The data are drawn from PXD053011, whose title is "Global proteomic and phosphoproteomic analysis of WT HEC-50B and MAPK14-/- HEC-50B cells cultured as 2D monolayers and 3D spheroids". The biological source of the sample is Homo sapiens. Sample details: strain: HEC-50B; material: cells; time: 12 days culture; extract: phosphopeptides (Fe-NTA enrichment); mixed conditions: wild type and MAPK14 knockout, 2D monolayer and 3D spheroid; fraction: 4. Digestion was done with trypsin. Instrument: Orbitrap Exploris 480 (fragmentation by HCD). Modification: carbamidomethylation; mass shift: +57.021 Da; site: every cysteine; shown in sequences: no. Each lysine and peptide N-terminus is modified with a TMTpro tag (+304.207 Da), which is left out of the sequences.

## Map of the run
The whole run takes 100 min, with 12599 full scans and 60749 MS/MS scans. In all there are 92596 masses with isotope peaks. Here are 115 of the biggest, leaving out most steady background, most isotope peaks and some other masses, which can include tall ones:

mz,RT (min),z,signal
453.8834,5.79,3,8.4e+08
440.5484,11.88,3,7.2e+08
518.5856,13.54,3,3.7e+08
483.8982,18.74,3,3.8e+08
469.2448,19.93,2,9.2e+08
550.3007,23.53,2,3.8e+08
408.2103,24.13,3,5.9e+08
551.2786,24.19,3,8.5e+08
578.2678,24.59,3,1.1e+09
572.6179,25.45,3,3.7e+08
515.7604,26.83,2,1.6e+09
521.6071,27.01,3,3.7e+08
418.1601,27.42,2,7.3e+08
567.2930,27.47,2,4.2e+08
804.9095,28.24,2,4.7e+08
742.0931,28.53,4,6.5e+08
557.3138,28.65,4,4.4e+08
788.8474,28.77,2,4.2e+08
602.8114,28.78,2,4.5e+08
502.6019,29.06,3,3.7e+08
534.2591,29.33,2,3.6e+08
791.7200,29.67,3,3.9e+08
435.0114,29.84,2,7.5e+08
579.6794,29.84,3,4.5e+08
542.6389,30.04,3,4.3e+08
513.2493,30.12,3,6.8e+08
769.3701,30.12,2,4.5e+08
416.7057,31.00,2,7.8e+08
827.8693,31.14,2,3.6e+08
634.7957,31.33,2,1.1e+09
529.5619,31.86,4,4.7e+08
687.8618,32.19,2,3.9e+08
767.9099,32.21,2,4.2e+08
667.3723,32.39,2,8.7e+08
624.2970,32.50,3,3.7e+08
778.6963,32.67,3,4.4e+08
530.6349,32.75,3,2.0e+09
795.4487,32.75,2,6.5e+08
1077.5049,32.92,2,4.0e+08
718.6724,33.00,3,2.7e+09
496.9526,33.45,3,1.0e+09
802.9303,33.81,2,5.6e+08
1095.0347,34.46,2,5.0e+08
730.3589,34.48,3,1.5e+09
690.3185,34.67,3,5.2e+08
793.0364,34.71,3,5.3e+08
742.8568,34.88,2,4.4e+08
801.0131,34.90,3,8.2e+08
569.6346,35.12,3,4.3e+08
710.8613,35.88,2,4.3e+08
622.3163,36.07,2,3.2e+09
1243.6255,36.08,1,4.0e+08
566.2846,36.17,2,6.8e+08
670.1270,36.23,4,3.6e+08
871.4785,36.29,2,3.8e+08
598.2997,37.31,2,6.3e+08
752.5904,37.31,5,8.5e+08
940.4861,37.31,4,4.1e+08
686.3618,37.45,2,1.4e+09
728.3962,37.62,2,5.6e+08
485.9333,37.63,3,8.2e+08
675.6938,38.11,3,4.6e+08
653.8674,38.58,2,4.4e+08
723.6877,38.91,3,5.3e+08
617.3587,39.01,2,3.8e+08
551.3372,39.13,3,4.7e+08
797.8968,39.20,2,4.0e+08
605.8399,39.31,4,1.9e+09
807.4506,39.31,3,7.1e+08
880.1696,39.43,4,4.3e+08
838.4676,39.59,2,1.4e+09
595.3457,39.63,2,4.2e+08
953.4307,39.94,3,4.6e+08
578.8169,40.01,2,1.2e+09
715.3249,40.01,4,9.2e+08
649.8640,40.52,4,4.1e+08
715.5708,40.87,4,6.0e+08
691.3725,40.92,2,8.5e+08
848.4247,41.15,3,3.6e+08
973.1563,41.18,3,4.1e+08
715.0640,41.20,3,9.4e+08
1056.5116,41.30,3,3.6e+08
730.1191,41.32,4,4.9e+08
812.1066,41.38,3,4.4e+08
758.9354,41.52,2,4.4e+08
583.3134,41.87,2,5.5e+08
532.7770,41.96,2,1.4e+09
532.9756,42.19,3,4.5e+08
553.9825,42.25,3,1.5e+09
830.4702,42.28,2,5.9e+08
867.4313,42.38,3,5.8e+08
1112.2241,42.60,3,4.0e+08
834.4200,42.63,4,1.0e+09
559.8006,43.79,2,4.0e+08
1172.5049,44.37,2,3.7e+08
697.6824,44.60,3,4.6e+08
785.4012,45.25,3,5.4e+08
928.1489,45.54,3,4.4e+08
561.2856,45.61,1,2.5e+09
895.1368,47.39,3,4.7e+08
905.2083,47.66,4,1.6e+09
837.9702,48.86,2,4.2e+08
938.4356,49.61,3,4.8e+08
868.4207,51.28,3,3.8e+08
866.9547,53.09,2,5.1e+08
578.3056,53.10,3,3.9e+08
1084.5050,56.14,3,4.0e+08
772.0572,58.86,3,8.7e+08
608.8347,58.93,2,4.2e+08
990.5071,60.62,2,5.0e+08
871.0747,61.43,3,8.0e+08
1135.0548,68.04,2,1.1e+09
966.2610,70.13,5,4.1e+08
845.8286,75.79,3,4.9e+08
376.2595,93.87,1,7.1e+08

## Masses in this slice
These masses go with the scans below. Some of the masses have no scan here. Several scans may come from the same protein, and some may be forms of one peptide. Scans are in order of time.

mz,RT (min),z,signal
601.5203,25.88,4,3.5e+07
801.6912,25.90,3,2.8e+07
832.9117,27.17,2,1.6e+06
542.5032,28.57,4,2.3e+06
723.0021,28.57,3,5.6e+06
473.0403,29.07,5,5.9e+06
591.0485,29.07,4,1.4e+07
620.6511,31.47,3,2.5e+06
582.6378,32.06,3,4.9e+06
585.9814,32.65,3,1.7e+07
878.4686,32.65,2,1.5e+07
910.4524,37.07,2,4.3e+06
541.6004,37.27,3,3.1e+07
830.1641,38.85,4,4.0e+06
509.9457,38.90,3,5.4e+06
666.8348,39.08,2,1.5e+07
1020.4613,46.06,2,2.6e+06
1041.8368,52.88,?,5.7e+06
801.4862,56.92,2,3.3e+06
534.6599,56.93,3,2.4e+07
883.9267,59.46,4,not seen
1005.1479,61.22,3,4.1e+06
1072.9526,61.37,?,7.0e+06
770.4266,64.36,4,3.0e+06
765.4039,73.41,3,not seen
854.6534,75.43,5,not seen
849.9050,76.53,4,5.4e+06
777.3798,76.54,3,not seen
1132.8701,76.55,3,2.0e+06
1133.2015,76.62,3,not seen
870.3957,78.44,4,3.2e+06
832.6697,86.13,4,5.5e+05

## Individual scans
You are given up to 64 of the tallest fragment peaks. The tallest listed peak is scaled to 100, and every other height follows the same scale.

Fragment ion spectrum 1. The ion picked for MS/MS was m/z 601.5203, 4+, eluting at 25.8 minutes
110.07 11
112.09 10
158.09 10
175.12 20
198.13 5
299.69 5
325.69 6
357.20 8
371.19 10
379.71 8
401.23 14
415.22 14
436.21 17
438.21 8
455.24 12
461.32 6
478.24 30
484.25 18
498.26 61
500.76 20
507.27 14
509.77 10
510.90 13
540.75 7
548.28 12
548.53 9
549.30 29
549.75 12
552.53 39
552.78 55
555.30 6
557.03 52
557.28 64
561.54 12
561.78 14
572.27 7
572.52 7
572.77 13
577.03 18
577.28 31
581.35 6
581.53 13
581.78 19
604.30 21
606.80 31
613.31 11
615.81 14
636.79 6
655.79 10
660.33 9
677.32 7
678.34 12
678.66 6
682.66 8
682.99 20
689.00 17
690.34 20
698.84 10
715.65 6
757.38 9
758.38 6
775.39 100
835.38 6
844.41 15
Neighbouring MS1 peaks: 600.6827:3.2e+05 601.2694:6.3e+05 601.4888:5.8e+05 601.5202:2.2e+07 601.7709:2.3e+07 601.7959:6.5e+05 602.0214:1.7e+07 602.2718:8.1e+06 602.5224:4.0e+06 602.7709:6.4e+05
Assigned peaks: {"175.12": "y1 +R", "436.21": "y4 +SSS", "549.30": "y5 +L", "678.34": "y6 +E", "775.39": "y7 +P", "549.75": "y9++ +RS(ph)", "655.79": "y11++ +PD", "461.32": "b1 +R", "299.69": "b2++ +H", "379.71": "b3++ +C", "415.22": "b4++ +A", "158.09": "y1-NH3", "660.33": "y6-H2O", "757.38": "y7-H2O", "844.41": "y8-H3PO4", "500.76": "y9-H3PO4++", "606.80": "y11-H3PO4++", "581.35": "b2-NH3", "371.19": "b3-NH3++", "455.24": "b5-NH3++", "498.26": "b6-H3PO4++", "604.30": "b8-H3PO4++", "577.03": "p-H3PO4++++", "110.07": "imm(H)", "112.09": "imm(R-NH3)", "577.28": "p-H3PO4++++ isotope"}
Leading candidate: RHCAPS(ph)PDRS(ph)PELSSSR (0.99)
Source protein: RNA-binding protein 15 (RBM15, Q96T37)

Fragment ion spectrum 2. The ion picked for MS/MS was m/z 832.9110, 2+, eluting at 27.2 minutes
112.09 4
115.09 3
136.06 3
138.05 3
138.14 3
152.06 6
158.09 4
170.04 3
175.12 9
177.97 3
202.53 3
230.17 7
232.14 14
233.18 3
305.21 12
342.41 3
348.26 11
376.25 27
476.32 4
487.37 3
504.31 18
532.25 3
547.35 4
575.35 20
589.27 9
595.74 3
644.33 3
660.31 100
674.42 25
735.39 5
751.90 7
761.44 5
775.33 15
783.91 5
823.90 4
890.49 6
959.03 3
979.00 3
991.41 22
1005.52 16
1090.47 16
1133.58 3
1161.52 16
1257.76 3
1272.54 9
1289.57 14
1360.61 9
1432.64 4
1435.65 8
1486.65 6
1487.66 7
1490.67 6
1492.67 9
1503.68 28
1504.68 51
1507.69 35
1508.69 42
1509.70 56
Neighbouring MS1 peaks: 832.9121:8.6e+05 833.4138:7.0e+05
Assigned peaks: {"175.12": "y1 +R", "232.14": "y2 +G", "532.25": "y5 +GNE", "589.27": "y6 +G", "660.31": "y7 +A", "775.33": "y8 +D", "991.41": "y10 +SE", "1090.47": "y11 +V", "1161.52": "y12 +A", "1289.57": "y13 +Q", "376.25": "b1 +A", "504.31": "b2 +Q", "575.35": "b3 +A", "674.42": "b4 +V", "761.44": "b5 +S", "890.49": "b6 +E", "1005.52": "b7 +D", "1133.58": "b9 +AG", "158.09": "y1-NH3", "1272.54": "y13-NH3", "348.26": "a1", "476.32": "a2", "547.35": "a3", "823.90": "p-H2O++", "112.09": "imm(R-NH3)", "305.21": "tag ion"}
Leading candidate: AQAVSEDAGGNEGR (0.99)
Source protein: Eukaryotic translation initiation factor 3 subunit B (EIF3B, P55884)

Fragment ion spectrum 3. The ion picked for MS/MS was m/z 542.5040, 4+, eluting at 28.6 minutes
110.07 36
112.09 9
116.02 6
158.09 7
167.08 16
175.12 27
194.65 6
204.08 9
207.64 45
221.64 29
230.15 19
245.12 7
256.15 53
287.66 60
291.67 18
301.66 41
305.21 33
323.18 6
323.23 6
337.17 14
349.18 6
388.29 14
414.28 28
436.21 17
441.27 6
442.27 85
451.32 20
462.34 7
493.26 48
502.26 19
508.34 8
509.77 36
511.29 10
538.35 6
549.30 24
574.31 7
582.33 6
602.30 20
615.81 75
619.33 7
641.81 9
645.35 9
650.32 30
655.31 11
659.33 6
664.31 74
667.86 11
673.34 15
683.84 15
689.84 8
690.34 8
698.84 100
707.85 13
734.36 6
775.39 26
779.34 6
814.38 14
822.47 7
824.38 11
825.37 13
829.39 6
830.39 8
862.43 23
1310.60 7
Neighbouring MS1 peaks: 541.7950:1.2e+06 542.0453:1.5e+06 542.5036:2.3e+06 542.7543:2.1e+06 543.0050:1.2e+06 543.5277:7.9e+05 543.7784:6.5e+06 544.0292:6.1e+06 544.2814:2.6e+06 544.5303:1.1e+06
Compared with scan 1, the neutral mass is about 236.07 Da lighter. Shared peaks include scan 1's y1, y4, y5 and y7.
Assigned peaks: {"175.12": "y1 +R", "349.18": "y3 +SS", "436.21": "y4 +S", "549.30": "y5 +L", "775.39": "y7 +PE", "862.43": "y8 +S", "509.77": "y9++ +R", "615.81": "y11++ +PD", "442.27": "b1 +H", "221.64": "b1++", "602.30": "b2 +C", "301.66": "b2++", "673.34": "b3 +A", "337.17": "b3++", "158.09": "y1-NH3", "245.12": "y2-NH3", "650.32": "y12-H3PO4++", "698.84": "y13-H3PO4++", "734.36": "y14-H3PO4++", "814.38": "y15-H3PO4++", "414.28": "a1", "574.31": "a2", "645.35": "a3", "110.07": "imm(H)", "112.09": "imm(R-NH3)", "305.21": "tag ion"}
Leading candidate: HCAPS(ph)PDRSPELSSSR (0.99)
Source protein: RNA-binding protein 15 (RBM15, Q96T37)

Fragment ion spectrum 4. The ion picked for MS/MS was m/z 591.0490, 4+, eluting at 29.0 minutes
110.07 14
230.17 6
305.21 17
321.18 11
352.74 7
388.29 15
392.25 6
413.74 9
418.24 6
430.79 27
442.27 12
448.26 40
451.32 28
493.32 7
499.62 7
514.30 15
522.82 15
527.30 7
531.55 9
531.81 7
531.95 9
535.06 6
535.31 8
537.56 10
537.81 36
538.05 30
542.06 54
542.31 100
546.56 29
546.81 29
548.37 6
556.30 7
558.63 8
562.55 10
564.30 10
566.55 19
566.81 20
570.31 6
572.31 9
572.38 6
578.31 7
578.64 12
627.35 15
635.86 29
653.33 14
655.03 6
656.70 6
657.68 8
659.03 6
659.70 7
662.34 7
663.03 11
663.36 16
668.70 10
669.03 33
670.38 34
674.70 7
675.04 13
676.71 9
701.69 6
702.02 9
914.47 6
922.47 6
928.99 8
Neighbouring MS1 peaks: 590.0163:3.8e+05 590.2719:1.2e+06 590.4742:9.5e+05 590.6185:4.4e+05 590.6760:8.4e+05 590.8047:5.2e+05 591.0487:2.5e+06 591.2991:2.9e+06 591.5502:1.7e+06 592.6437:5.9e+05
Assigned peaks: {"451.32": "y1 +K", "352.74": "y3++ +PR", "430.79": "y4++ +R", "442.27": "b1 +H", "670.38": "b3 +LD", "413.74": "b4++ +R", "522.82": "y6-H3PO4++", "635.86": "y8-H3PO4++", "448.26": "b5-H3PO4++", "566.55": "p-H3PO4++++", "110.07": "imm(H)", "305.21": "tag ion", "566.81": "p-H3PO4++++ isotope"}
Leading candidate: HLDRS(ph)PES(ph)DRPRK (0.99)
Source protein: RNA-binding protein 15 (RBM15, Q96T37)

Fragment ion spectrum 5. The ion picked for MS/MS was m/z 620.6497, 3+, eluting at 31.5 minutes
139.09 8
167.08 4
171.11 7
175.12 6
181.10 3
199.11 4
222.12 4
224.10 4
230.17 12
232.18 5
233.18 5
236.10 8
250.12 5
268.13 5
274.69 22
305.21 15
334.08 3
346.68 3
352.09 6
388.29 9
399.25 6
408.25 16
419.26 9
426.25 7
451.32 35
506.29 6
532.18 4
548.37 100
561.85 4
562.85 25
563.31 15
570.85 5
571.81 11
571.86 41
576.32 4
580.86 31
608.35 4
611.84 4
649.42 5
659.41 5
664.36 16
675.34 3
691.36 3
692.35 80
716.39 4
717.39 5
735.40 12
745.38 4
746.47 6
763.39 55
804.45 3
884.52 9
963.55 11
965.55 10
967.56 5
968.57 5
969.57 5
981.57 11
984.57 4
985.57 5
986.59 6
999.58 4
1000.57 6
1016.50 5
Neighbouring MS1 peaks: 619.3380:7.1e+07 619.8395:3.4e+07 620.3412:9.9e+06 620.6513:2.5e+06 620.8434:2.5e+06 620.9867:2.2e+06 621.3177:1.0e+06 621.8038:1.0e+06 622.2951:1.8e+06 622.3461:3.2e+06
Assigned peaks: {"451.32": "y1 +K", "548.37": "y2 +P", "274.69": "y2++", "649.42": "y3 +T", "746.47": "y4 +P", "419.26": "b1 +N", "506.29": "b2 +S", "563.31": "b3 +G", "692.35": "b4 +E", "763.39": "b5 +A", "408.25": "y5-H3PO4++", "999.58": "y7-H3PO4", "745.38": "b5-H2O", "1016.50": "b8-H3PO4", "664.36": "a4", "735.40": "a5", "171.11": "int(PT-CO)", "181.10": "int(PT-H2O)", "199.11": "int(PT)", "334.08": "int(PSS(ph)-H2O)", "352.09": "int(PSS(ph))", "305.21": "tag ion"}
Leading candidate: NSGEAPSS(ph)PTPK (0.95); else NSGEAPS(ph)SPTPK (0.05)
Source protein: DNA ligase 3 (LIG3, P49916)

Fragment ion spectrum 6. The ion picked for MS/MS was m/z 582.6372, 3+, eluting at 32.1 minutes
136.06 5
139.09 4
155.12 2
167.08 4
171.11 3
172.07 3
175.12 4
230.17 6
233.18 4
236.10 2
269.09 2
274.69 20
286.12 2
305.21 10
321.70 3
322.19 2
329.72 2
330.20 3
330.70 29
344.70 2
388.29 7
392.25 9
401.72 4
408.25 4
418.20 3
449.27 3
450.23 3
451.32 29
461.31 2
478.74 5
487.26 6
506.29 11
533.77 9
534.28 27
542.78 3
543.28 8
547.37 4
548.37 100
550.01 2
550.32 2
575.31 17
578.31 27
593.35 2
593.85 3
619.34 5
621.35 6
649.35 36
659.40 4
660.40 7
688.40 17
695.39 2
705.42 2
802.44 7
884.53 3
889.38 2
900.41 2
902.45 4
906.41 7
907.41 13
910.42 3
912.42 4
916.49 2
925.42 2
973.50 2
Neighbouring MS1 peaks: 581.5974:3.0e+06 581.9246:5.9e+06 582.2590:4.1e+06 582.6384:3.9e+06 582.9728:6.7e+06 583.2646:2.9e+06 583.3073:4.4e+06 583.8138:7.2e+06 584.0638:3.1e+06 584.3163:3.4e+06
Relative to scan 5, this peptide measures about 114.04 Da lighter. Recurring here: scan 5's y1, y2 and y2++. Shifted by that mass: scan 5's b2 to 392.25 (b1 here), b3 to 449.27 (b2 here), b4 to 578.31 (b3 here), b5 to 649.35 (b4 here).
Assigned peaks: {"451.32": "y1 +K", "548.37": "y2 +P", "274.69": "y2++", "392.25": "b1 +S", "449.27": "b2 +G", "578.31": "b3 +E", "649.35": "b4 +A", "408.25": "y5-H3PO4++", "902.45": "b7-H3PO4", "550.32": "a3", "621.35": "a4", "305.21": "tag ion"}
Leading candidate: SGEAPSS(ph)PTPK (0.80); else SGEAPSSPT(ph)PK (0.15)
Source protein: DNA ligase 3 (LIG3, P49916)

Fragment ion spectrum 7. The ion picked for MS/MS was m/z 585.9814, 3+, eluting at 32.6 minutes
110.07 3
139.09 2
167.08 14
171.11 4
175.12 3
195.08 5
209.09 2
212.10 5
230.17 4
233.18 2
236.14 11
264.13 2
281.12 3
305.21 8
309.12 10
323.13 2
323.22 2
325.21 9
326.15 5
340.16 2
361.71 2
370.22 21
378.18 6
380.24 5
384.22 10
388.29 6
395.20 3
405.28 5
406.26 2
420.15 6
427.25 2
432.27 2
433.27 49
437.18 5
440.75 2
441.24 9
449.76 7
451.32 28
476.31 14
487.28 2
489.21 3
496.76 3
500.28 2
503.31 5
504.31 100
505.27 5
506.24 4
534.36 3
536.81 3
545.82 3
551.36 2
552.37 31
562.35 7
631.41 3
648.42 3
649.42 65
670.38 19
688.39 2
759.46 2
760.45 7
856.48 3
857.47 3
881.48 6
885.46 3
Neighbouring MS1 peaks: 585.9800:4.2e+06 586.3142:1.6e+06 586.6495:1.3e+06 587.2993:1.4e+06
Assigned peaks: {"451.32": "y1 +K", "552.37": "y2 +T", "649.42": "y3 +P", "325.21": "y3++", "433.27": "b1 +Q", "534.36": "y2-H2O", "631.41": "y3-H2O", "505.27": "b6-H3PO4++", "405.28": "a1", "110.07": "imm(H)", "305.21": "tag ion"}
Leading candidate: QT(ph)HLENPTK (0.95)
Source protein: Microphthalmia-associated transcription factor (MITF, O75030)

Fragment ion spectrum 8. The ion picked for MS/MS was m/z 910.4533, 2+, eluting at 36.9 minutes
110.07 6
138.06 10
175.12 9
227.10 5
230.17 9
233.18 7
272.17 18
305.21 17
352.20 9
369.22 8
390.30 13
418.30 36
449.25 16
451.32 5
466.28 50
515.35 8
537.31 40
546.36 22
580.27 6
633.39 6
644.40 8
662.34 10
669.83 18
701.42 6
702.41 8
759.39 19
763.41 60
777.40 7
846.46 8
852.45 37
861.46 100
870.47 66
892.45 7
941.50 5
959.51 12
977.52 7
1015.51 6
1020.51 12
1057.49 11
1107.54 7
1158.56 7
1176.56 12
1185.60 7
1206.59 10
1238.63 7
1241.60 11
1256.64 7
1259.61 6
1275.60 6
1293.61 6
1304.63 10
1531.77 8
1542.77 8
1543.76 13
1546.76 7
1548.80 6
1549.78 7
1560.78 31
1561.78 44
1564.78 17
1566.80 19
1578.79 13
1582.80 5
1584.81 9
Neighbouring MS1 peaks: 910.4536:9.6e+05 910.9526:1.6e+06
Assigned peaks: {"175.12": "y1 +R", "272.17": "y2 +P", "369.22": "y3 +P", "466.28": "y4 +P", "537.31": "y5 +A", "763.41": "y7 +PE", "892.45": "y8 +E", "1020.51": "y9 +Q", "418.30": "b1 +L", "546.36": "b2 +Q", "633.39": "b3 +S", "1057.49": "b6 +S(ph)QE", "352.20": "y3-NH3", "449.25": "y4-NH3", "1176.56": "y11-H3PO4", "1304.63": "y12-H3PO4", "702.41": "b4-H3PO4", "959.51": "b6-H3PO4", "1185.60": "b8-H3PO4", "1256.64": "b9-H3PO4", "390.30": "a1", "861.46": "p-H3PO4++", "227.10": "int(EP)", "305.21": "tag ion"}
Leading candidate: LQSS(ph)QEPEAPPPR (0.70); else LQS(ph)SQEPEAPPPR (0.25)
Source protein: Melanoma-associated antigen D2 (MAGED2, Q9UNF1)

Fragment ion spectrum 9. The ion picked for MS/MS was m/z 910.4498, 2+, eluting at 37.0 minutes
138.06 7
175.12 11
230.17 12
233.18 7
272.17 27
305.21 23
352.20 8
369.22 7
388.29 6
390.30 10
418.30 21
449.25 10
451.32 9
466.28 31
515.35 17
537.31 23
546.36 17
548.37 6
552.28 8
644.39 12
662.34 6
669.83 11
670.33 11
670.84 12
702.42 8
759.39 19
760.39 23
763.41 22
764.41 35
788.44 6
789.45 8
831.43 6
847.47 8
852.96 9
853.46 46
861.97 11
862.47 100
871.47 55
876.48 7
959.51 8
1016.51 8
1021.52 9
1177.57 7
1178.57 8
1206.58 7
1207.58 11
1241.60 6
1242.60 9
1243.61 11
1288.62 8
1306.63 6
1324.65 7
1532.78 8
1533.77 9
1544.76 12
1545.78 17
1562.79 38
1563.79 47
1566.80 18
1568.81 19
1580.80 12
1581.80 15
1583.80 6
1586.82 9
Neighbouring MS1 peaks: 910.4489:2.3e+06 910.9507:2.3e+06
Assigned peaks: {"175.12": "y1 +R", "272.17": "y2 +P", "369.22": "y3 +P", "466.28": "y4 +P", "537.31": "y5 +A", "763.41": "y7 +PE", "418.30": "b1 +L", "546.36": "b2 +Q", "352.20": "y3-NH3", "449.25": "y4-NH3", "702.42": "b4-H3PO4", "959.51": "b6-H3PO4", "390.30": "a1", "305.21": "tag ion"}
Leading candidate: LQSS(ph)QEPEAPPPR (0.55); else LQS(ph)SQEPEAPPPR (0.45)
Source protein: Melanoma-associated antigen D2 (MAGED2, Q9UNF1)

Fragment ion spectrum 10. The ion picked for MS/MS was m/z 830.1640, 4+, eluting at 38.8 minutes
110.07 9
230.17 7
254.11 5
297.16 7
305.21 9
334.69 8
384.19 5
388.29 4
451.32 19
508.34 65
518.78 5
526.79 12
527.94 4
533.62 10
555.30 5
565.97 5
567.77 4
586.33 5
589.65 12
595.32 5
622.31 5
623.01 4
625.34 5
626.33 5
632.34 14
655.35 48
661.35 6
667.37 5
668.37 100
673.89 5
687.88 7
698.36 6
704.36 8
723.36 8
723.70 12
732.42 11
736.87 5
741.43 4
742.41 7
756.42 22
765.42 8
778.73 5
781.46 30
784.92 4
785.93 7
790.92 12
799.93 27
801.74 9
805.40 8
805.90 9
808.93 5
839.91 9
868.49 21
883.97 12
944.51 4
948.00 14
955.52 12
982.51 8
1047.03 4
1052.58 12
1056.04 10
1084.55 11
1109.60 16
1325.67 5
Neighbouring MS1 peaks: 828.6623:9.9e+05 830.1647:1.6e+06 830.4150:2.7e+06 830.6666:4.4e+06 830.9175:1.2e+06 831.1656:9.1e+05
Assigned peaks: {"451.32": "y1 +K", "508.34": "y2 +G", "668.37": "y3 +C", "334.69": "y3++", "781.46": "y4 +L", "868.49": "y5 +S", "955.52": "y6 +S", "1052.58": "y7 +P", "526.79": "y7++", "1109.60": "y8 +G", "555.30": "y8++", "1325.67": "y10 +SE", "586.33": "b3 +GSH", "567.77": "b7++", "736.87": "b10++ +PQL", "805.40": "b11++ +H", "622.31": "b14+++ +SPA", "655.35": "b4-H3PO4", "518.78": "b7-H3PO4++", "687.88": "b10-H3PO4++", "756.42": "b11-H3PO4++", "799.93": "b12-H3PO4++", "839.91": "b12-H2O++", "883.97": "b14-H3PO4++", "948.00": "b15-H3PO4++", "1056.04": "b17-H3PO4++", "1084.55": "b18-H3PO4++", "297.16": "int(PAQ)", "384.19": "int(SPAQ)", "110.07": "imm(H)", "305.21": "tag ion", "805.90": "b11++ isotope"}
Leading candidate: GSHS(ph)PQRPQLHSPAQSEGPSSLCGK (0.98)
Source protein: Zinc finger and BTB domain-containing protein 48 (ZBTB48, P10074)

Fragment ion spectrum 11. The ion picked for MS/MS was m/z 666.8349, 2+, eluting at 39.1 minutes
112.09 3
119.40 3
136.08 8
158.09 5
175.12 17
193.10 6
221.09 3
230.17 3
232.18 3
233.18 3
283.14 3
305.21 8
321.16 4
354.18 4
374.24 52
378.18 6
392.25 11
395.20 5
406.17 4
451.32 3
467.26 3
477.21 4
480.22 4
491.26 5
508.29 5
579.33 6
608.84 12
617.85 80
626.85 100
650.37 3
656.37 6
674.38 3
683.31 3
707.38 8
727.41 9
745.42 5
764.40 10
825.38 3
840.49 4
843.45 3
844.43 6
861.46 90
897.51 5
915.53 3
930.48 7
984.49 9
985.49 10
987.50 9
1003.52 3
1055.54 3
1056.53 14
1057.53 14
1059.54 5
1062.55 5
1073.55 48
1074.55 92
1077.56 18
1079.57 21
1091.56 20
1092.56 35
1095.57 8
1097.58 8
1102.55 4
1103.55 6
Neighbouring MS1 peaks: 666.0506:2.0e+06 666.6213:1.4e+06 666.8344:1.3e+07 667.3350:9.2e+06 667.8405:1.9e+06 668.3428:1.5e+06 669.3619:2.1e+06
Assigned peaks: {"175.12": "y1 +R", "395.20": "y3 +GY", "508.29": "y4 +L", "579.33": "y5 +A", "650.37": "y6 +A", "707.38": "y7 +G", "764.40": "y8 +G", "861.46": "y9 +P", "683.31": "b4", "825.38": "b6 +AA", "158.09": "y1-NH3", "321.16": "y2-NH3", "378.18": "y3-NH3", "491.26": "y4-NH3", "844.43": "y9-NH3", "656.37": "b5-H3PO4", "727.41": "b6-H3PO4", "840.49": "b7-H3PO4", "897.51": "b8-H3PO4", "617.85": "p-H3PO4++", "283.14": "int(PGGA)", "354.18": "int(PGGAA)", "467.26": "int(PGGAAL)", "112.09": "imm(R-NH3)", "136.08": "imm(Y)", "305.21": "tag ion"}
Leading candidate: S(ph)PGGAALGYR (0.99)
Source protein: RNA-binding protein 15 (RBM15, Q96T37)

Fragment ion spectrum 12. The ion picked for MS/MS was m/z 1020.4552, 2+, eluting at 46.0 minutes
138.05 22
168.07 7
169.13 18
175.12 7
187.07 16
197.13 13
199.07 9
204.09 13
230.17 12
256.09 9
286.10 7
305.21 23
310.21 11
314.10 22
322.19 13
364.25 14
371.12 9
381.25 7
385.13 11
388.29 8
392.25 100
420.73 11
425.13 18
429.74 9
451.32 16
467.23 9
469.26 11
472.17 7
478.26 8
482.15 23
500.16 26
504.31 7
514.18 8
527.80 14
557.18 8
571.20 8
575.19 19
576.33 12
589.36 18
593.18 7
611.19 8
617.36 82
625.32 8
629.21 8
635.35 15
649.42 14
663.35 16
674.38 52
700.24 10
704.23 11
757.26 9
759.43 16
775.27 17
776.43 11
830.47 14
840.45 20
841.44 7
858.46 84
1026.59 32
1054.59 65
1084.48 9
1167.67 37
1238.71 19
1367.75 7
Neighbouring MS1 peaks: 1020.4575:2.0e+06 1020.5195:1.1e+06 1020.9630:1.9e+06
Assigned peaks: {"392.25": "b1 +S", "617.36": "b3 +PQ", "674.38": "b4 +G", "858.46": "b6 +PS", "1054.59": "b8 +PV", "1167.67": "b9 +L", "1238.71": "b10 +A", "1367.75": "b11 +E", "187.07": "y2-H2O", "575.19": "y6-H3PO4", "704.23": "y7-H3PO4", "775.27": "y8-H3PO4", "1084.48": "y11-H3PO4", "840.45": "b6-H2O", "841.44": "b6-NH3", "364.25": "a1", "589.36": "a3", "830.47": "a6", "1026.59": "a8", "169.13": "int(PV-CO)", "197.13": "int(PV)", "310.21": "int(PVL)", "381.25": "int(PVLA)", "467.23": "int(PQGPS)", "625.32": "int(PVLAED)", "305.21": "tag ion"}
Leading candidate: SPQGPSPVLAEDS(ph)EGEG (0.90)
Source protein: Cell cycle checkpoint control protein RAD9A (RAD9A, Q99638)

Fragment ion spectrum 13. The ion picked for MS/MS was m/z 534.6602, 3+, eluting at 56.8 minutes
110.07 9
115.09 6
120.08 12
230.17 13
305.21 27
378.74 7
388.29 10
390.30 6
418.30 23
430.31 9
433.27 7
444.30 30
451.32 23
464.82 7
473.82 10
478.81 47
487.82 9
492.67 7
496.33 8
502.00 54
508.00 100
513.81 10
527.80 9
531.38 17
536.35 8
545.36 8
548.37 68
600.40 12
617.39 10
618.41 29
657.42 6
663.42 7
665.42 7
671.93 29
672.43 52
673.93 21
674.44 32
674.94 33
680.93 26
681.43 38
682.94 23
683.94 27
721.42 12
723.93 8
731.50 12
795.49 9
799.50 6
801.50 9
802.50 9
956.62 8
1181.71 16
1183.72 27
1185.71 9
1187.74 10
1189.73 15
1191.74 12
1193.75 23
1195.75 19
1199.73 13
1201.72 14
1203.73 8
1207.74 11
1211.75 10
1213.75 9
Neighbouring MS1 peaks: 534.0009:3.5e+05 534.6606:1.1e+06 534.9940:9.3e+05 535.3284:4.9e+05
Assigned peaks: {"451.32": "y1 +K", "548.37": "y2 +P", "418.30": "b1 +L", "531.38": "b2 +L", "618.41": "b3 +S", "731.50": "b4 +L", "444.30": "b5++ +R", "527.80": "b6++ +S(ph)", "617.39": "y3-H3PO4", "600.40": "b3-H2O", "956.62": "b6-H3PO4", "478.81": "b6-H3PO4++", "390.30": "a1", "502.00": "p-H3PO4+++", "305.21": "tag ion"}
Leading candidate: LLSLRS(ph)PK (0.99)
Source protein: Melanoma-associated antigen D2 (MAGED2, Q9UNF1)

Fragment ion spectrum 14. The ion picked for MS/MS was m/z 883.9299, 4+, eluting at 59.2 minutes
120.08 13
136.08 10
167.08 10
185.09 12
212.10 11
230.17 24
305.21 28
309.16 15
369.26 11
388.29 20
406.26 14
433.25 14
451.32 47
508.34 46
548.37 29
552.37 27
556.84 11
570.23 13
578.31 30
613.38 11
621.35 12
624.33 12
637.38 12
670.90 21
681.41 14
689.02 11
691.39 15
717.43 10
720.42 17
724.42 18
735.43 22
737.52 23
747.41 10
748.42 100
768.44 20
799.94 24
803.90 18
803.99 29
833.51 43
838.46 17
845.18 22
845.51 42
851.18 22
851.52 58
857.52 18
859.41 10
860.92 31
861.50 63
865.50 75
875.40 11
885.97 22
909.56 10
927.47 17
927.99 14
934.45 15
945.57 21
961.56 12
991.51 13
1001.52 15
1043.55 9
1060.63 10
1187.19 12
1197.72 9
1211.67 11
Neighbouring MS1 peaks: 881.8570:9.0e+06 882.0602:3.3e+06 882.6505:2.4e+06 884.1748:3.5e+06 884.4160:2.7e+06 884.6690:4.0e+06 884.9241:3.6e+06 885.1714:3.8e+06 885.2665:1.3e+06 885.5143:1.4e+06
Assigned peaks: {"451.32": "y1 +K", "552.37": "y2 +T", "681.41": "y3 +E", "768.44": "y4 +S", "865.50": "y5 +P", "433.25": "y5++", "737.52": "b1 +K", "369.26": "b1++", "556.84": "b4++ +PFM", "613.38": "b5++ +L", "670.90": "b6++ +D", "735.43": "b7++ +E", "799.94": "b8++ +E", "885.97": "b10++ +GD", "991.51": "b12-H3PO4++", "120.08": "imm(F)", "305.21": "tag ion"}
Leading candidate: KPFMLDEEGDT(ph)QTEETQPSETK (0.55); else KPFMLDEEGDTQT(ph)EETQPSETK (0.15); else KPFMLDEEGDTQTEET(ph)QPSETK (0.15)
Source protein: Eukaryotic translation initiation factor 2 subunit 2 (EIF2S2, P20042)

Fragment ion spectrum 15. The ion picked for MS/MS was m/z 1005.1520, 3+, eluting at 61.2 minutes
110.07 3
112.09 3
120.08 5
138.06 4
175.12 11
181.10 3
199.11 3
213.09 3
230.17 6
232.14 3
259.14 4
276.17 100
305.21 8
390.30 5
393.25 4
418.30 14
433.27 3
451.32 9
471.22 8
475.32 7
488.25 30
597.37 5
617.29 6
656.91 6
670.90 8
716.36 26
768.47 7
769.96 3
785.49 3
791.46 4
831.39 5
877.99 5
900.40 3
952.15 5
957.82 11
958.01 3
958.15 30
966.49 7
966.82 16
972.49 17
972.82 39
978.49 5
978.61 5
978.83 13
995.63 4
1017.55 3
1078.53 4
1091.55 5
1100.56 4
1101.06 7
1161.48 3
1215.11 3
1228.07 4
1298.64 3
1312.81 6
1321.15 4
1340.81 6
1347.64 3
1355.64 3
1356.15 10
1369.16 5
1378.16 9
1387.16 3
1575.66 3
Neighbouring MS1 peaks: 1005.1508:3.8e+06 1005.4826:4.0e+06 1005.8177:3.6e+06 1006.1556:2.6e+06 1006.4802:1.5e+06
Assigned peaks: {"175.12": "y1 +R", "276.17": "y2 +T", "488.25": "y4 +PD", "617.29": "y5 +E", "716.36": "y6 +V", "831.39": "y7 +D", "418.30": "b1 +L", "475.32": "b2 +G", "785.49": "b5 +PGR", "393.25": "b5++", "995.63": "b7 +PL", "597.37": "b9++ +PT", "1340.81": "b10 +F", "670.90": "b10++", "769.96": "b12++ +PT", "877.99": "b14++ +SE", "958.01": "b15++ +C", "259.14": "y2-NH3", "471.22": "y4-NH3", "900.40": "y8-H3PO4", "1161.48": "y10-H3PO4", "1575.66": "y14-H3PO4", "768.47": "b5-NH3", "433.27": "b6-NH3++", "978.61": "b7-NH3", "1100.56": "b18-H3PO4++", "390.30": "a1", "1312.81": "a10", "972.49": "p-H3PO4+++", "181.10": "int(PT-H2O)", "199.11": "int(PT)", "213.09": "int(PD)", "112.09": "imm(R-NH3)", "120.08": "imm(F)", "305.21": "tag ion", "972.82": "p-H3PO4+++ isotope", "1101.06": "b18-H3PO4++ isotope"}
Leading candidate: LGPGRPLPTFPTSECTS(ph)DVEPDTR (0.85); else LGPGRPLPTFPTSECT(ph)SDVEPDTR (0.15)
Source protein: ATP-dependent RNA helicase DDX54 (DDX54, Q8TDD1)

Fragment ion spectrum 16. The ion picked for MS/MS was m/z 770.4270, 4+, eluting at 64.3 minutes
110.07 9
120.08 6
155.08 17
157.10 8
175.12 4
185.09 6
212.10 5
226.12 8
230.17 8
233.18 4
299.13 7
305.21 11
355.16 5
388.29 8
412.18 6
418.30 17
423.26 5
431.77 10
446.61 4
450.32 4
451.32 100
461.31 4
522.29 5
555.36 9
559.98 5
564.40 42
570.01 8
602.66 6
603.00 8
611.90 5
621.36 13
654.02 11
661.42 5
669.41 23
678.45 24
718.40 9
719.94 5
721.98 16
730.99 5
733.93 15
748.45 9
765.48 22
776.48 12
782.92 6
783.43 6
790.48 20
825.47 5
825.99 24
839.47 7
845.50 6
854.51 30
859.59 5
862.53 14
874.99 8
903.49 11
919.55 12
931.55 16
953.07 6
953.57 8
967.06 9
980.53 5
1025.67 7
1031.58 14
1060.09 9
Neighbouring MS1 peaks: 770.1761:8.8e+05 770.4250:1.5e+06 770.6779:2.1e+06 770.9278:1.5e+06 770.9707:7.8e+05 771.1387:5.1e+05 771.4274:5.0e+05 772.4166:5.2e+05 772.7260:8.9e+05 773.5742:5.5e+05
Assigned peaks: {"451.32": "y1 +K", "564.40": "y2 +L", "678.45": "y3 +N", "765.48": "y4 +S", "862.53": "y5 +P", "431.77": "y5++", "919.55": "y6 +G", "718.40": "b6++", "782.92": "b7++ +E", "522.29": "b7+++", "839.47": "b8++ +L", "559.98": "b8+++", "874.99": "b9++ +A", "903.49": "b10++ +G", "602.66": "b10+++", "980.53": "b12++ +PG", "654.02": "b12+++", "661.42": "y3-NH3", "748.45": "y4-NH3", "845.50": "y5-NH3", "423.26": "y5-NH3++", "555.36": "b4-H3PO4++", "611.90": "b5-H3PO4++", "669.41": "b6-H3PO4++", "733.93": "b7-H3PO4++", "790.48": "b8-H3PO4++", "825.99": "b9-H3PO4++", "854.51": "b10-H3PO4++", "931.55": "b12-H3PO4++", "967.06": "b13-H3PO4++", "1060.09": "b15-H3PO4++", "155.08": "int(GP)", "157.10": "int(PS-CO)", "185.09": "int(PS)", "212.10": "int(GPG)", "226.12": "int(AGP)", "299.13": "int(PSN)", "355.16": "int(PGAE)", "412.18": "int(PGAEG)", "120.08": "imm(F)", "305.21": "tag ion", "603.00": "b10+++ isotope", "783.43": "b7++ isotope"}
Leading candidate: RKFS(ph)LDELAGPGAEGPSNLK (0.99)
Source protein: E3 ubiquitin-protein ligase RNF8 (RNF8, O76064)

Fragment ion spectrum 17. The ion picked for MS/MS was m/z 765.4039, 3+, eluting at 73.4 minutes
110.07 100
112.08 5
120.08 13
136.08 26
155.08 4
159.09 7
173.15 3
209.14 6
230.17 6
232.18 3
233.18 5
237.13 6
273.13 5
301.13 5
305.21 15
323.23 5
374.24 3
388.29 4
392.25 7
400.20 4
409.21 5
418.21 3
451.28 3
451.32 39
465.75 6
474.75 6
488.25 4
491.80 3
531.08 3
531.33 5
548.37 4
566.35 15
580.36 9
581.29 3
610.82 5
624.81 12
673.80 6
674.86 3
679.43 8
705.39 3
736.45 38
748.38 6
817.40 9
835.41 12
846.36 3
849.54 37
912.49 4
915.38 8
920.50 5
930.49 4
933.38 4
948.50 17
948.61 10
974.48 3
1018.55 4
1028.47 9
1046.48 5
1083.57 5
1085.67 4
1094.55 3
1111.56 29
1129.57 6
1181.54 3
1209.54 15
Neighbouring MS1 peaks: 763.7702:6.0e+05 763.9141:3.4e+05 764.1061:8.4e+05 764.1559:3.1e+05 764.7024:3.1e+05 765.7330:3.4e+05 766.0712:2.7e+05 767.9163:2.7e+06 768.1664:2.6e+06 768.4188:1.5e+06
Assigned peaks: {"451.32": "y1 +K", "566.35": "y2 +D", "679.43": "y3 +L", "736.45": "y4 +G", "849.54": "y5 +L", "948.61": "y6 +V", "1085.67": "y7 +H", "392.25": "b1 +S", "846.36": "b5", "933.38": "b6 +S", "1046.48": "b7 +L", "1209.54": "b8 +Y", "673.80": "b9++ +H", "748.38": "b5-H3PO4", "835.41": "b6-H3PO4", "915.38": "b6-H2O", "948.50": "b7-H3PO4", "1028.47": "b7-H2O", "1111.56": "b8-H3PO4", "624.81": "b9-H3PO4++", "1181.54": "a8", "209.14": "int(HV-CO)", "237.13": "int(HV)", "273.13": "int(YH-CO)", "301.13": "int(YH)", "400.20": "int(YHV)", "110.07": "imm(H)", "136.08": "imm(Y)", "305.21": "tag ion"}
Leading candidate: STS(ph)GESLYHVLGLDK (0.55); else ST(ph)SGESLYHVLGLDK (0.25); else S(ph)TSGESLYHVLGLDK (0.15)
Source protein: DnaJ homolog subfamily C member 5 (DNAJC5, Q9H3Z4)

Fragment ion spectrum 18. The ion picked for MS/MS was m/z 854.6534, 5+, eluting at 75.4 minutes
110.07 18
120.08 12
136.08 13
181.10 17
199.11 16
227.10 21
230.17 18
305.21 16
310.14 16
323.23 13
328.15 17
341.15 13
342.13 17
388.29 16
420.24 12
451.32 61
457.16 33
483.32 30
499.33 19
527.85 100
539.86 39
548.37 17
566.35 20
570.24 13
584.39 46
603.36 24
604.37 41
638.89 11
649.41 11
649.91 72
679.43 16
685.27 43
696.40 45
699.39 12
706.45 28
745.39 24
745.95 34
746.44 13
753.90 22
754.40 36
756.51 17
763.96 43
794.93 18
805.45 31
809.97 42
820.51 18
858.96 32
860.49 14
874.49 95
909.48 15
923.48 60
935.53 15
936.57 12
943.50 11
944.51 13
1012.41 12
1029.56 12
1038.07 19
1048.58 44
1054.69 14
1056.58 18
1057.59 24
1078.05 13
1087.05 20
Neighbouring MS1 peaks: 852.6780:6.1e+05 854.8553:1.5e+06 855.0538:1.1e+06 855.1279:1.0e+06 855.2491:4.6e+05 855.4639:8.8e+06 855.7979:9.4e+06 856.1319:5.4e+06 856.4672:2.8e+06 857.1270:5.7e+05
Assigned peaks: {"451.32": "y1 +K", "499.33": "y3++ +NK", "1054.69": "y4 +G", "527.85": "y4++", "584.39": "y5++ +L", "649.91": "y6++ +M", "706.45": "y7++ +I", "763.96": "y8++ +D", "820.51": "y9++ +L", "935.53": "y11++ +DD", "1048.58": "y13++ +PE", "699.39": "y13+++", "420.24": "b1 +D", "483.32": "b3++ +LK", "539.86": "b4++ +I", "745.39": "b7++ +ES(ph)D", "794.93": "b8++ +V", "858.96": "b9++ +Q", "923.48": "b10++ +E", "1087.05": "b13++ +PTE", "638.89": "b6-H3PO4++", "696.40": "b7-H3PO4++", "809.97": "b9-H3PO4++", "874.49": "b10-H3PO4++", "1038.07": "b13-H3PO4++", "1078.05": "b13-H2O++", "181.10": "int(PT-H2O)", "199.11": "int(PT)", "227.10": "int(EP)", "310.14": "int(EPT-H2O)", "328.15": "int(EPT)", "342.13": "int(PED)", "457.16": "int(PEDD)", "570.24": "int(PEDDL)", "685.27": "int(PEDDLD)", "305.21": "tag ion"}
Leading candidate: DLKIES(ph)DVQEPTEPEDDLDIMLGNKK at M+1 (0.99)
Source protein: Eukaryotic translation initiation factor 2 subunit 2 (EIF2S2, P20042)

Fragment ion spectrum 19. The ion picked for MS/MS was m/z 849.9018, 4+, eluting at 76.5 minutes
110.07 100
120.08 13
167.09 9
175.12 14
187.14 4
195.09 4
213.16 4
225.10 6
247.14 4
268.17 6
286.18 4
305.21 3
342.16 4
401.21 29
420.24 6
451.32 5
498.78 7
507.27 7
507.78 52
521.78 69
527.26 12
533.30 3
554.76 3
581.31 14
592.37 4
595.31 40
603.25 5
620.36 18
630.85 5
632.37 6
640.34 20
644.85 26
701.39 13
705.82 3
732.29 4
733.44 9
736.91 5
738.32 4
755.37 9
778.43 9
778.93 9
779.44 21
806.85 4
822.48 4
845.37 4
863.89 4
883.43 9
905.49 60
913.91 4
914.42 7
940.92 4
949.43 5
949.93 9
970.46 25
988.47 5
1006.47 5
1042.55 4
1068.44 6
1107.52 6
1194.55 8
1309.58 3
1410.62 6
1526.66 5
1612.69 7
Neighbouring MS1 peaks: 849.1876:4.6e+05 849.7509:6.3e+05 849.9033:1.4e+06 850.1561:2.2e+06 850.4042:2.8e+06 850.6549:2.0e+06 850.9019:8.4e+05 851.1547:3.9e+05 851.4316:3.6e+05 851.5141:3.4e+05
Assigned peaks: {"175.12": "y1 +R", "401.21": "y3 +PE", "738.32": "y6 +LGS(ph)", "1068.44": "y9 +SQD", "603.25": "y10++ +H", "420.24": "b1 +D", "507.27": "b2 +S", "620.36": "b3 +L", "733.44": "b4 +L", "905.49": "b6 +DG", "1042.55": "b7 +H", "521.78": "b7++", "595.31": "b8++ +F", "644.85": "b9++ +V", "701.39": "b10++ +L", "736.91": "b11++ +A", "527.26": "y5-H3PO4", "640.34": "y6-H3PO4", "755.37": "y7-H3PO4", "883.43": "y8-H3PO4", "970.46": "y9-H3PO4", "1107.52": "y10-H3PO4", "1194.55": "y11-H3PO4", "1309.58": "y12-H3PO4", "1410.62": "y13-H3PO4", "705.82": "y13-H3PO4++", "1612.69": "y15-H3PO4", "806.85": "y15-H3PO4++", "913.91": "y17-H3PO4++", "949.43": "y18-H3PO4++", "778.43": "b12-H2O++", "592.37": "a3", "167.09": "int(GH-CO)", "195.09": "int(GH)", "213.16": "int(VL)", "225.10": "int(SH)", "247.14": "int(FV)", "268.17": "int(LAT-H2O)", "286.18": "int(LAT)", "342.16": "int(GHF)", "110.07": "imm(H)", "120.08": "imm(F)", "305.21": "tag ion", "778.93": "b12-H2O++ isotope", "914.42": "y17-H3PO4++ isotope", "949.93": "y18-H3PO4++ isotope"}
Leading candidate: DSLLDGHFVLATLSDTDSHSQDLGS(ph)PER (0.99)
Source protein: Cell cycle checkpoint control protein RAD9A (RAD9A, Q99638)

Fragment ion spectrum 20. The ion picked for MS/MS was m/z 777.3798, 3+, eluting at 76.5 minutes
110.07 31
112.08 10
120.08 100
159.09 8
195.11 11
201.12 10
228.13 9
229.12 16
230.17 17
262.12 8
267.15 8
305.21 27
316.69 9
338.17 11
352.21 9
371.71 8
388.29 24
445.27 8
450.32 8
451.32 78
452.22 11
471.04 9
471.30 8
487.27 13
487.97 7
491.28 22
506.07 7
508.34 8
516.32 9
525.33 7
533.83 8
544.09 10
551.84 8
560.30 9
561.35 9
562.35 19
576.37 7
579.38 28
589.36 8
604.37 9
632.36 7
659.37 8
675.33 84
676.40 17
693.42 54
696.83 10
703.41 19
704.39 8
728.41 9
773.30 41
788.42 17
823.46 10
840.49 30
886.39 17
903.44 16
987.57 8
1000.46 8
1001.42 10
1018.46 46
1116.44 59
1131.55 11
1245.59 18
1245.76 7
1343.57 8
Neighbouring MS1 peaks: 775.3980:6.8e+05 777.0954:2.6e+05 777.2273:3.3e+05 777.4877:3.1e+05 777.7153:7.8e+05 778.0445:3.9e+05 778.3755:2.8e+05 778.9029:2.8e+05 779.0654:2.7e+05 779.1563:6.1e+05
Assigned peaks: {"451.32": "y1 +K", "579.38": "y2 +Q", "693.42": "y3 +N", "840.49": "y4 +F", "773.30": "b4", "886.39": "b5 +L", "1001.42": "b6 +D", "1116.44": "b7 +D", "1343.57": "b9 +LN", "562.35": "y2-NH3", "676.40": "y3-NH3", "823.46": "y4-NH3", "445.27": "b2-H3PO4", "560.30": "b3-H3PO4", "675.33": "b4-H3PO4", "788.42": "b5-H3PO4", "903.44": "b6-H3PO4", "1018.46": "b7-H3PO4", "1131.55": "b8-H3PO4", "1245.59": "b9-H3PO4", "201.12": "int(DL-CO)", "228.13": "int(LN)", "229.12": "int(DL)", "262.12": "int(NF)", "120.08": "imm(F)", "305.21": "tag ion"}
Leading candidate: AS(ph)DDLDDLNFFNQK (0.99)
Source protein: Eukaryotic translation initiation factor 2 subunit 2 (EIF2S2, P20042)

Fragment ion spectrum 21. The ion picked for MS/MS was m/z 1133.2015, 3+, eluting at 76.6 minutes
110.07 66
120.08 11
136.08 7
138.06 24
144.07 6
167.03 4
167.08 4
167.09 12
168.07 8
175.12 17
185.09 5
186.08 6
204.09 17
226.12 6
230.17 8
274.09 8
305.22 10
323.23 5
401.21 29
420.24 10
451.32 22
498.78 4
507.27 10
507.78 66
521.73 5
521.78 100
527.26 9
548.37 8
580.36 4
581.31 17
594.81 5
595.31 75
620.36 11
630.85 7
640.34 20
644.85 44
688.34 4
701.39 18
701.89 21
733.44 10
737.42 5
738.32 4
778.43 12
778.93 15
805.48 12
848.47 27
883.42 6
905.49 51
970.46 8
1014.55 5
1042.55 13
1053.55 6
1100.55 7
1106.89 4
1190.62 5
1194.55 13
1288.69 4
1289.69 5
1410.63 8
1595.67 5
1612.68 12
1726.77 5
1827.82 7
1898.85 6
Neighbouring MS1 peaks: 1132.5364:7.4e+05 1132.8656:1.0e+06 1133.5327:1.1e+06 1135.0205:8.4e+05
Assigned peaks: {"175.12": "y1 +R", "401.21": "y3 +PE", "738.32": "y6 +LGS(ph)", "420.24": "b1 +D", "507.27": "b2 +S", "620.36": "b3 +L", "733.44": "b4 +L", "848.47": "b5 +D", "905.49": "b6 +G", "1042.55": "b7 +H", "521.78": "b7++", "595.31": "b8++ +F", "1288.69": "b9 +V", "644.85": "b9++", "701.39": "b10++ +L", "527.26": "y5-H3PO4", "640.34": "y6-H3PO4", "883.42": "y8-H3PO4", "970.46": "y9-H3PO4", "1194.55": "y11-H3PO4", "1410.63": "y13-H3PO4", "1612.68": "y15-H3PO4", "778.43": "b12-H2O++", "1014.55": "a7", "110.07": "imm(H)", "120.08": "imm(F)", "305.22": "tag ion", "701.89": "b10++ isotope", "778.93": "b12-H2O++ isotope", "1289.69": "b9 isotope"}
Leading candidate: DSLLDGHFVLATLSDTDSHSQDLGS(ph)PER at M+1 (0.99)
Source protein: Cell cycle checkpoint control protein RAD9A (RAD9A, Q99638)

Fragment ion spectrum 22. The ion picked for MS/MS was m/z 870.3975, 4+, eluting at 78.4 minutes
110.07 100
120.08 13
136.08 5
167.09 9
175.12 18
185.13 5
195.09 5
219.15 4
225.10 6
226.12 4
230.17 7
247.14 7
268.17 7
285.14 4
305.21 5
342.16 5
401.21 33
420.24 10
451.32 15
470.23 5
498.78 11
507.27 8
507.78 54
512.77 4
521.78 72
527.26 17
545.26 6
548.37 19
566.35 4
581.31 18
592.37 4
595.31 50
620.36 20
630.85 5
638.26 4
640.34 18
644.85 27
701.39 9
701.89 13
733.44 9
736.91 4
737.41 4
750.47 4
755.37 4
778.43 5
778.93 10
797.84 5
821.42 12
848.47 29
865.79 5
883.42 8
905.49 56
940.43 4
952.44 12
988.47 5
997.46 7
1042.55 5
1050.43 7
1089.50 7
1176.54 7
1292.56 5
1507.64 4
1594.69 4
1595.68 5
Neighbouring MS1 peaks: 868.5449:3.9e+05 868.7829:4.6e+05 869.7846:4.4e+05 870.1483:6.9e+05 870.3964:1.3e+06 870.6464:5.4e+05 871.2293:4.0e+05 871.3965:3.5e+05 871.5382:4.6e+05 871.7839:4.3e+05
Assigned peaks: {"175.12": "y1 +R", "401.21": "y3 +PE", "420.24": "b1 +D", "507.27": "b2 +S", "620.36": "b3 +L", "733.44": "b4 +L", "848.47": "b5 +D", "905.49": "b6 +G", "1042.55": "b7 +H", "521.78": "b7++", "595.31": "b8++ +F", "644.85": "b9++ +V", "701.39": "b10++ +L", "736.91": "b11++ +A", "470.23": "y4-H3PO4", "527.26": "y5-H3PO4", "640.34": "y6-H3PO4", "755.37": "y7-H3PO4", "883.42": "y8-H3PO4", "1050.43": "y9-H3PO4", "512.77": "b7-H2O++", "778.43": "b12-H2O++", "592.37": "a3", "167.09": "int(GH-CO)", "185.13": "int(LA)", "195.09": "int(GH)", "219.15": "int(FV-CO)", "225.10": "int(SH)", "247.14": "int(FV)", "285.14": "int(HF)", "342.16": "int(GHF)", "110.07": "imm(H)", "120.08": "imm(F)", "305.21": "tag ion", "701.89": "b10++ isotope", "737.41": "b11++ isotope", "778.93": "b12-H2O++ isotope"}
Leading candidate: DSLLDGHFVLATLSDTDSHS(ph)QDLGS(ph)PER at M+2 (0.80); else DSLLDGHFVLAT(ph)LSDTDSHSQDLGS(ph)PER at M+2 (0.05); else DSLLDGHFVLATLSDTDS(ph)HSQDLGS(ph)PER at M+2 (0.05)
Source protein: Cell cycle checkpoint control protein RAD9A (RAD9A, Q99638)

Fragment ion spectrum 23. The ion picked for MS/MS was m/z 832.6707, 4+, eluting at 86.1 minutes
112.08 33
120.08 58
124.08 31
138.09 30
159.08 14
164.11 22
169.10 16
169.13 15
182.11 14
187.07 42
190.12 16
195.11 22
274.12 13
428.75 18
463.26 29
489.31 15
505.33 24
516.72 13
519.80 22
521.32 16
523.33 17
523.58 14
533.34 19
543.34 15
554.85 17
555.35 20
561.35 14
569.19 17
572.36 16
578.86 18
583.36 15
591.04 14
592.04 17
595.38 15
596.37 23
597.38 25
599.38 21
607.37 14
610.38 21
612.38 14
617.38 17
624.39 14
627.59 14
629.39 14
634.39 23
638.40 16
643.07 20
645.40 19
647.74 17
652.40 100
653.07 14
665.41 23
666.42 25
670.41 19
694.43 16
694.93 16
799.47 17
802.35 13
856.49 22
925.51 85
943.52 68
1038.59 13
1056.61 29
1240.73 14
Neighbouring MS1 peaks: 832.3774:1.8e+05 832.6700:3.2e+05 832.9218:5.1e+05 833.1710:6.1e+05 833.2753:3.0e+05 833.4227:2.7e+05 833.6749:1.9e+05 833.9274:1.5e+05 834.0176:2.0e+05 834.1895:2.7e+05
Assigned peaks: {"505.33": "b2 +SL", "652.40": "b3 +F", "799.47": "b4 +F", "856.49": "b5 +G", "943.52": "b6 +S", "1056.61": "b7 +I", "1240.73": "b9 +LA", "187.07": "y2-H2O", "634.39": "b3-H2O", "925.51": "b6-H2O", "1038.59": "b7-H2O", "120.08": "imm(F)"}
Leading candidate: SLFFGSILAPVRSPQGPS(ph)PVLAEDSEGEG (0.40); else SLFFGSILAPVRS(ph)PQGPSPVLAEDSEGEG (0.35); else SLFFGSILAPVRSPQGPSPVLAEDS(ph)EGEG (0.10)
Source protein: Cell cycle checkpoint control protein RAD9A (RAD9A, Q99638)

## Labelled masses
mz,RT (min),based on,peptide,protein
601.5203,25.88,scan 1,RHCAPS(ph)PDRS(ph)PELSSSR,RBM15
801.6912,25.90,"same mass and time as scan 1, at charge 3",RHCAPS(ph)PDRS(ph)PELSSSR,RBM15
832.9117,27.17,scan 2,AQAVSEDAGGNEGR,EIF3B
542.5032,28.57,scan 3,HCAPS(ph)PDRSPELSSSR,RBM15
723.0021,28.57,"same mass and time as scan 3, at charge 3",HCAPS(ph)PDRSPELSSSR,RBM15
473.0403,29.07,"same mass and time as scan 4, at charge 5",HLDRS(ph)PES(ph)DRPRK,RBM15
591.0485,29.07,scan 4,HLDRS(ph)PES(ph)DRPRK,RBM15
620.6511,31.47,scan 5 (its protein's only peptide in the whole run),NSGEAPSS(ph)PTPK (site uncertain),LIG3 (rests on one peptide)
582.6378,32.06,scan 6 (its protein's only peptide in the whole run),SGEAPSS(ph)PTPK (site uncertain),LIG3 (rests on one peptide)
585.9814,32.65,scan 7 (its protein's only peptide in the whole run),QT(ph)HLENPTK,MITF (rests on one peptide)
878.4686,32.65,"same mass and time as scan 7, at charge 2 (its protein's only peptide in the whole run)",QT(ph)HLENPTK,MITF (rests on one peptide)
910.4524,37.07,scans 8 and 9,LQSS(ph)QEPEAPPPR (site uncertain),MAGED2
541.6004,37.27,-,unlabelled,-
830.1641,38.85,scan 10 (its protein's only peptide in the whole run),GSHS(ph)PQRPQLHSPAQSEGPSSLCGK,ZBTB48 (rests on one peptide)
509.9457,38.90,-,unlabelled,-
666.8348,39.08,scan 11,S(ph)PGGAALGYR,RBM15
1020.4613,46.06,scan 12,SPQGPSPVLAEDS(ph)EGEG,RAD9A
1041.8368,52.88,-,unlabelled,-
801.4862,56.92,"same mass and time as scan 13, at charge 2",LLSLRS(ph)PK,MAGED2
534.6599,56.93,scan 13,LLSLRS(ph)PK,MAGED2
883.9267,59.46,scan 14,KPFMLDEEGDT(ph)QTEETQPSETK (site uncertain),EIF2S2
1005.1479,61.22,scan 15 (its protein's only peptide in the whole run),LGPGRPLPTFPTSECTS(ph)DVEPDTR (site uncertain),DDX54 (rests on one peptide)
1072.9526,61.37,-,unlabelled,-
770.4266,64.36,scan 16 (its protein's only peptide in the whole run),RKFS(ph)LDELAGPGAEGPSNLK,RNF8 (rests on one peptide)
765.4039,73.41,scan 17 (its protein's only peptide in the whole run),STS(ph)GESLYHVLGLDK (site uncertain),DNAJC5 (rests on one peptide)
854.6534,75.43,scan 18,DLKIES(ph)DVQEPTEPEDDLDIMLGNKK at M+1,EIF2S2
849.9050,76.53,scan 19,DSLLDGHFVLATLSDTDSHSQDLGS(ph)PER,RAD9A
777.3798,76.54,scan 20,AS(ph)DDLDDLNFFNQK,EIF2S2
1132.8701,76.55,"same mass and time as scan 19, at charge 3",DSLLDGHFVLATLSDTDSHSQDLGS(ph)PER,RAD9A
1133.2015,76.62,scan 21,DSLLDGHFVLATLSDTDSHSQDLGS(ph)PER at M+1,RAD9A
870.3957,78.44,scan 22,DSLLDGHFVLATLSDTDSHS(ph)QDLGS(ph)PER at M+2 (site uncertain),RAD9A
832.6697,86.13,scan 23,SLFFGSILAPVRSPQGPS(ph)PVLAEDSEGEG (site uncertain),RAD9A

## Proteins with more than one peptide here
- Scans 1, 3, 4 and 11: 4 peptides of RNA-binding protein 15 (RBM15, Q96T37). These scans cover residues 294-303 and 652-681 of its 977 residues.
- Scans 5 and 6: 2 peptides of DNA ligase 3 (LIG3, P49916). These scans cover residues 235-246 of its 1009 residues.
- Scans 8, 9 and 13: 2 peptides of Melanoma-associated antigen D2 (MAGED2, Q9UNF1). These scans cover residues 242-249 and 262-274 of its 606 residues.
- Scans 12, 19, 21, 22 and 23: 3 peptides of Cell cycle checkpoint control protein RAD9A (RAD9A, Q99638). These scans cover residues 253-280 and 363-391 of its 391 residues.
- Scans 14, 18 and 20: 3 peptides of Eukaryotic translation initiation factor 2 subunit 2 (EIF2S2, P20042). These scans cover residues 21-42, 66-79 and 100-125 of its 333 residues.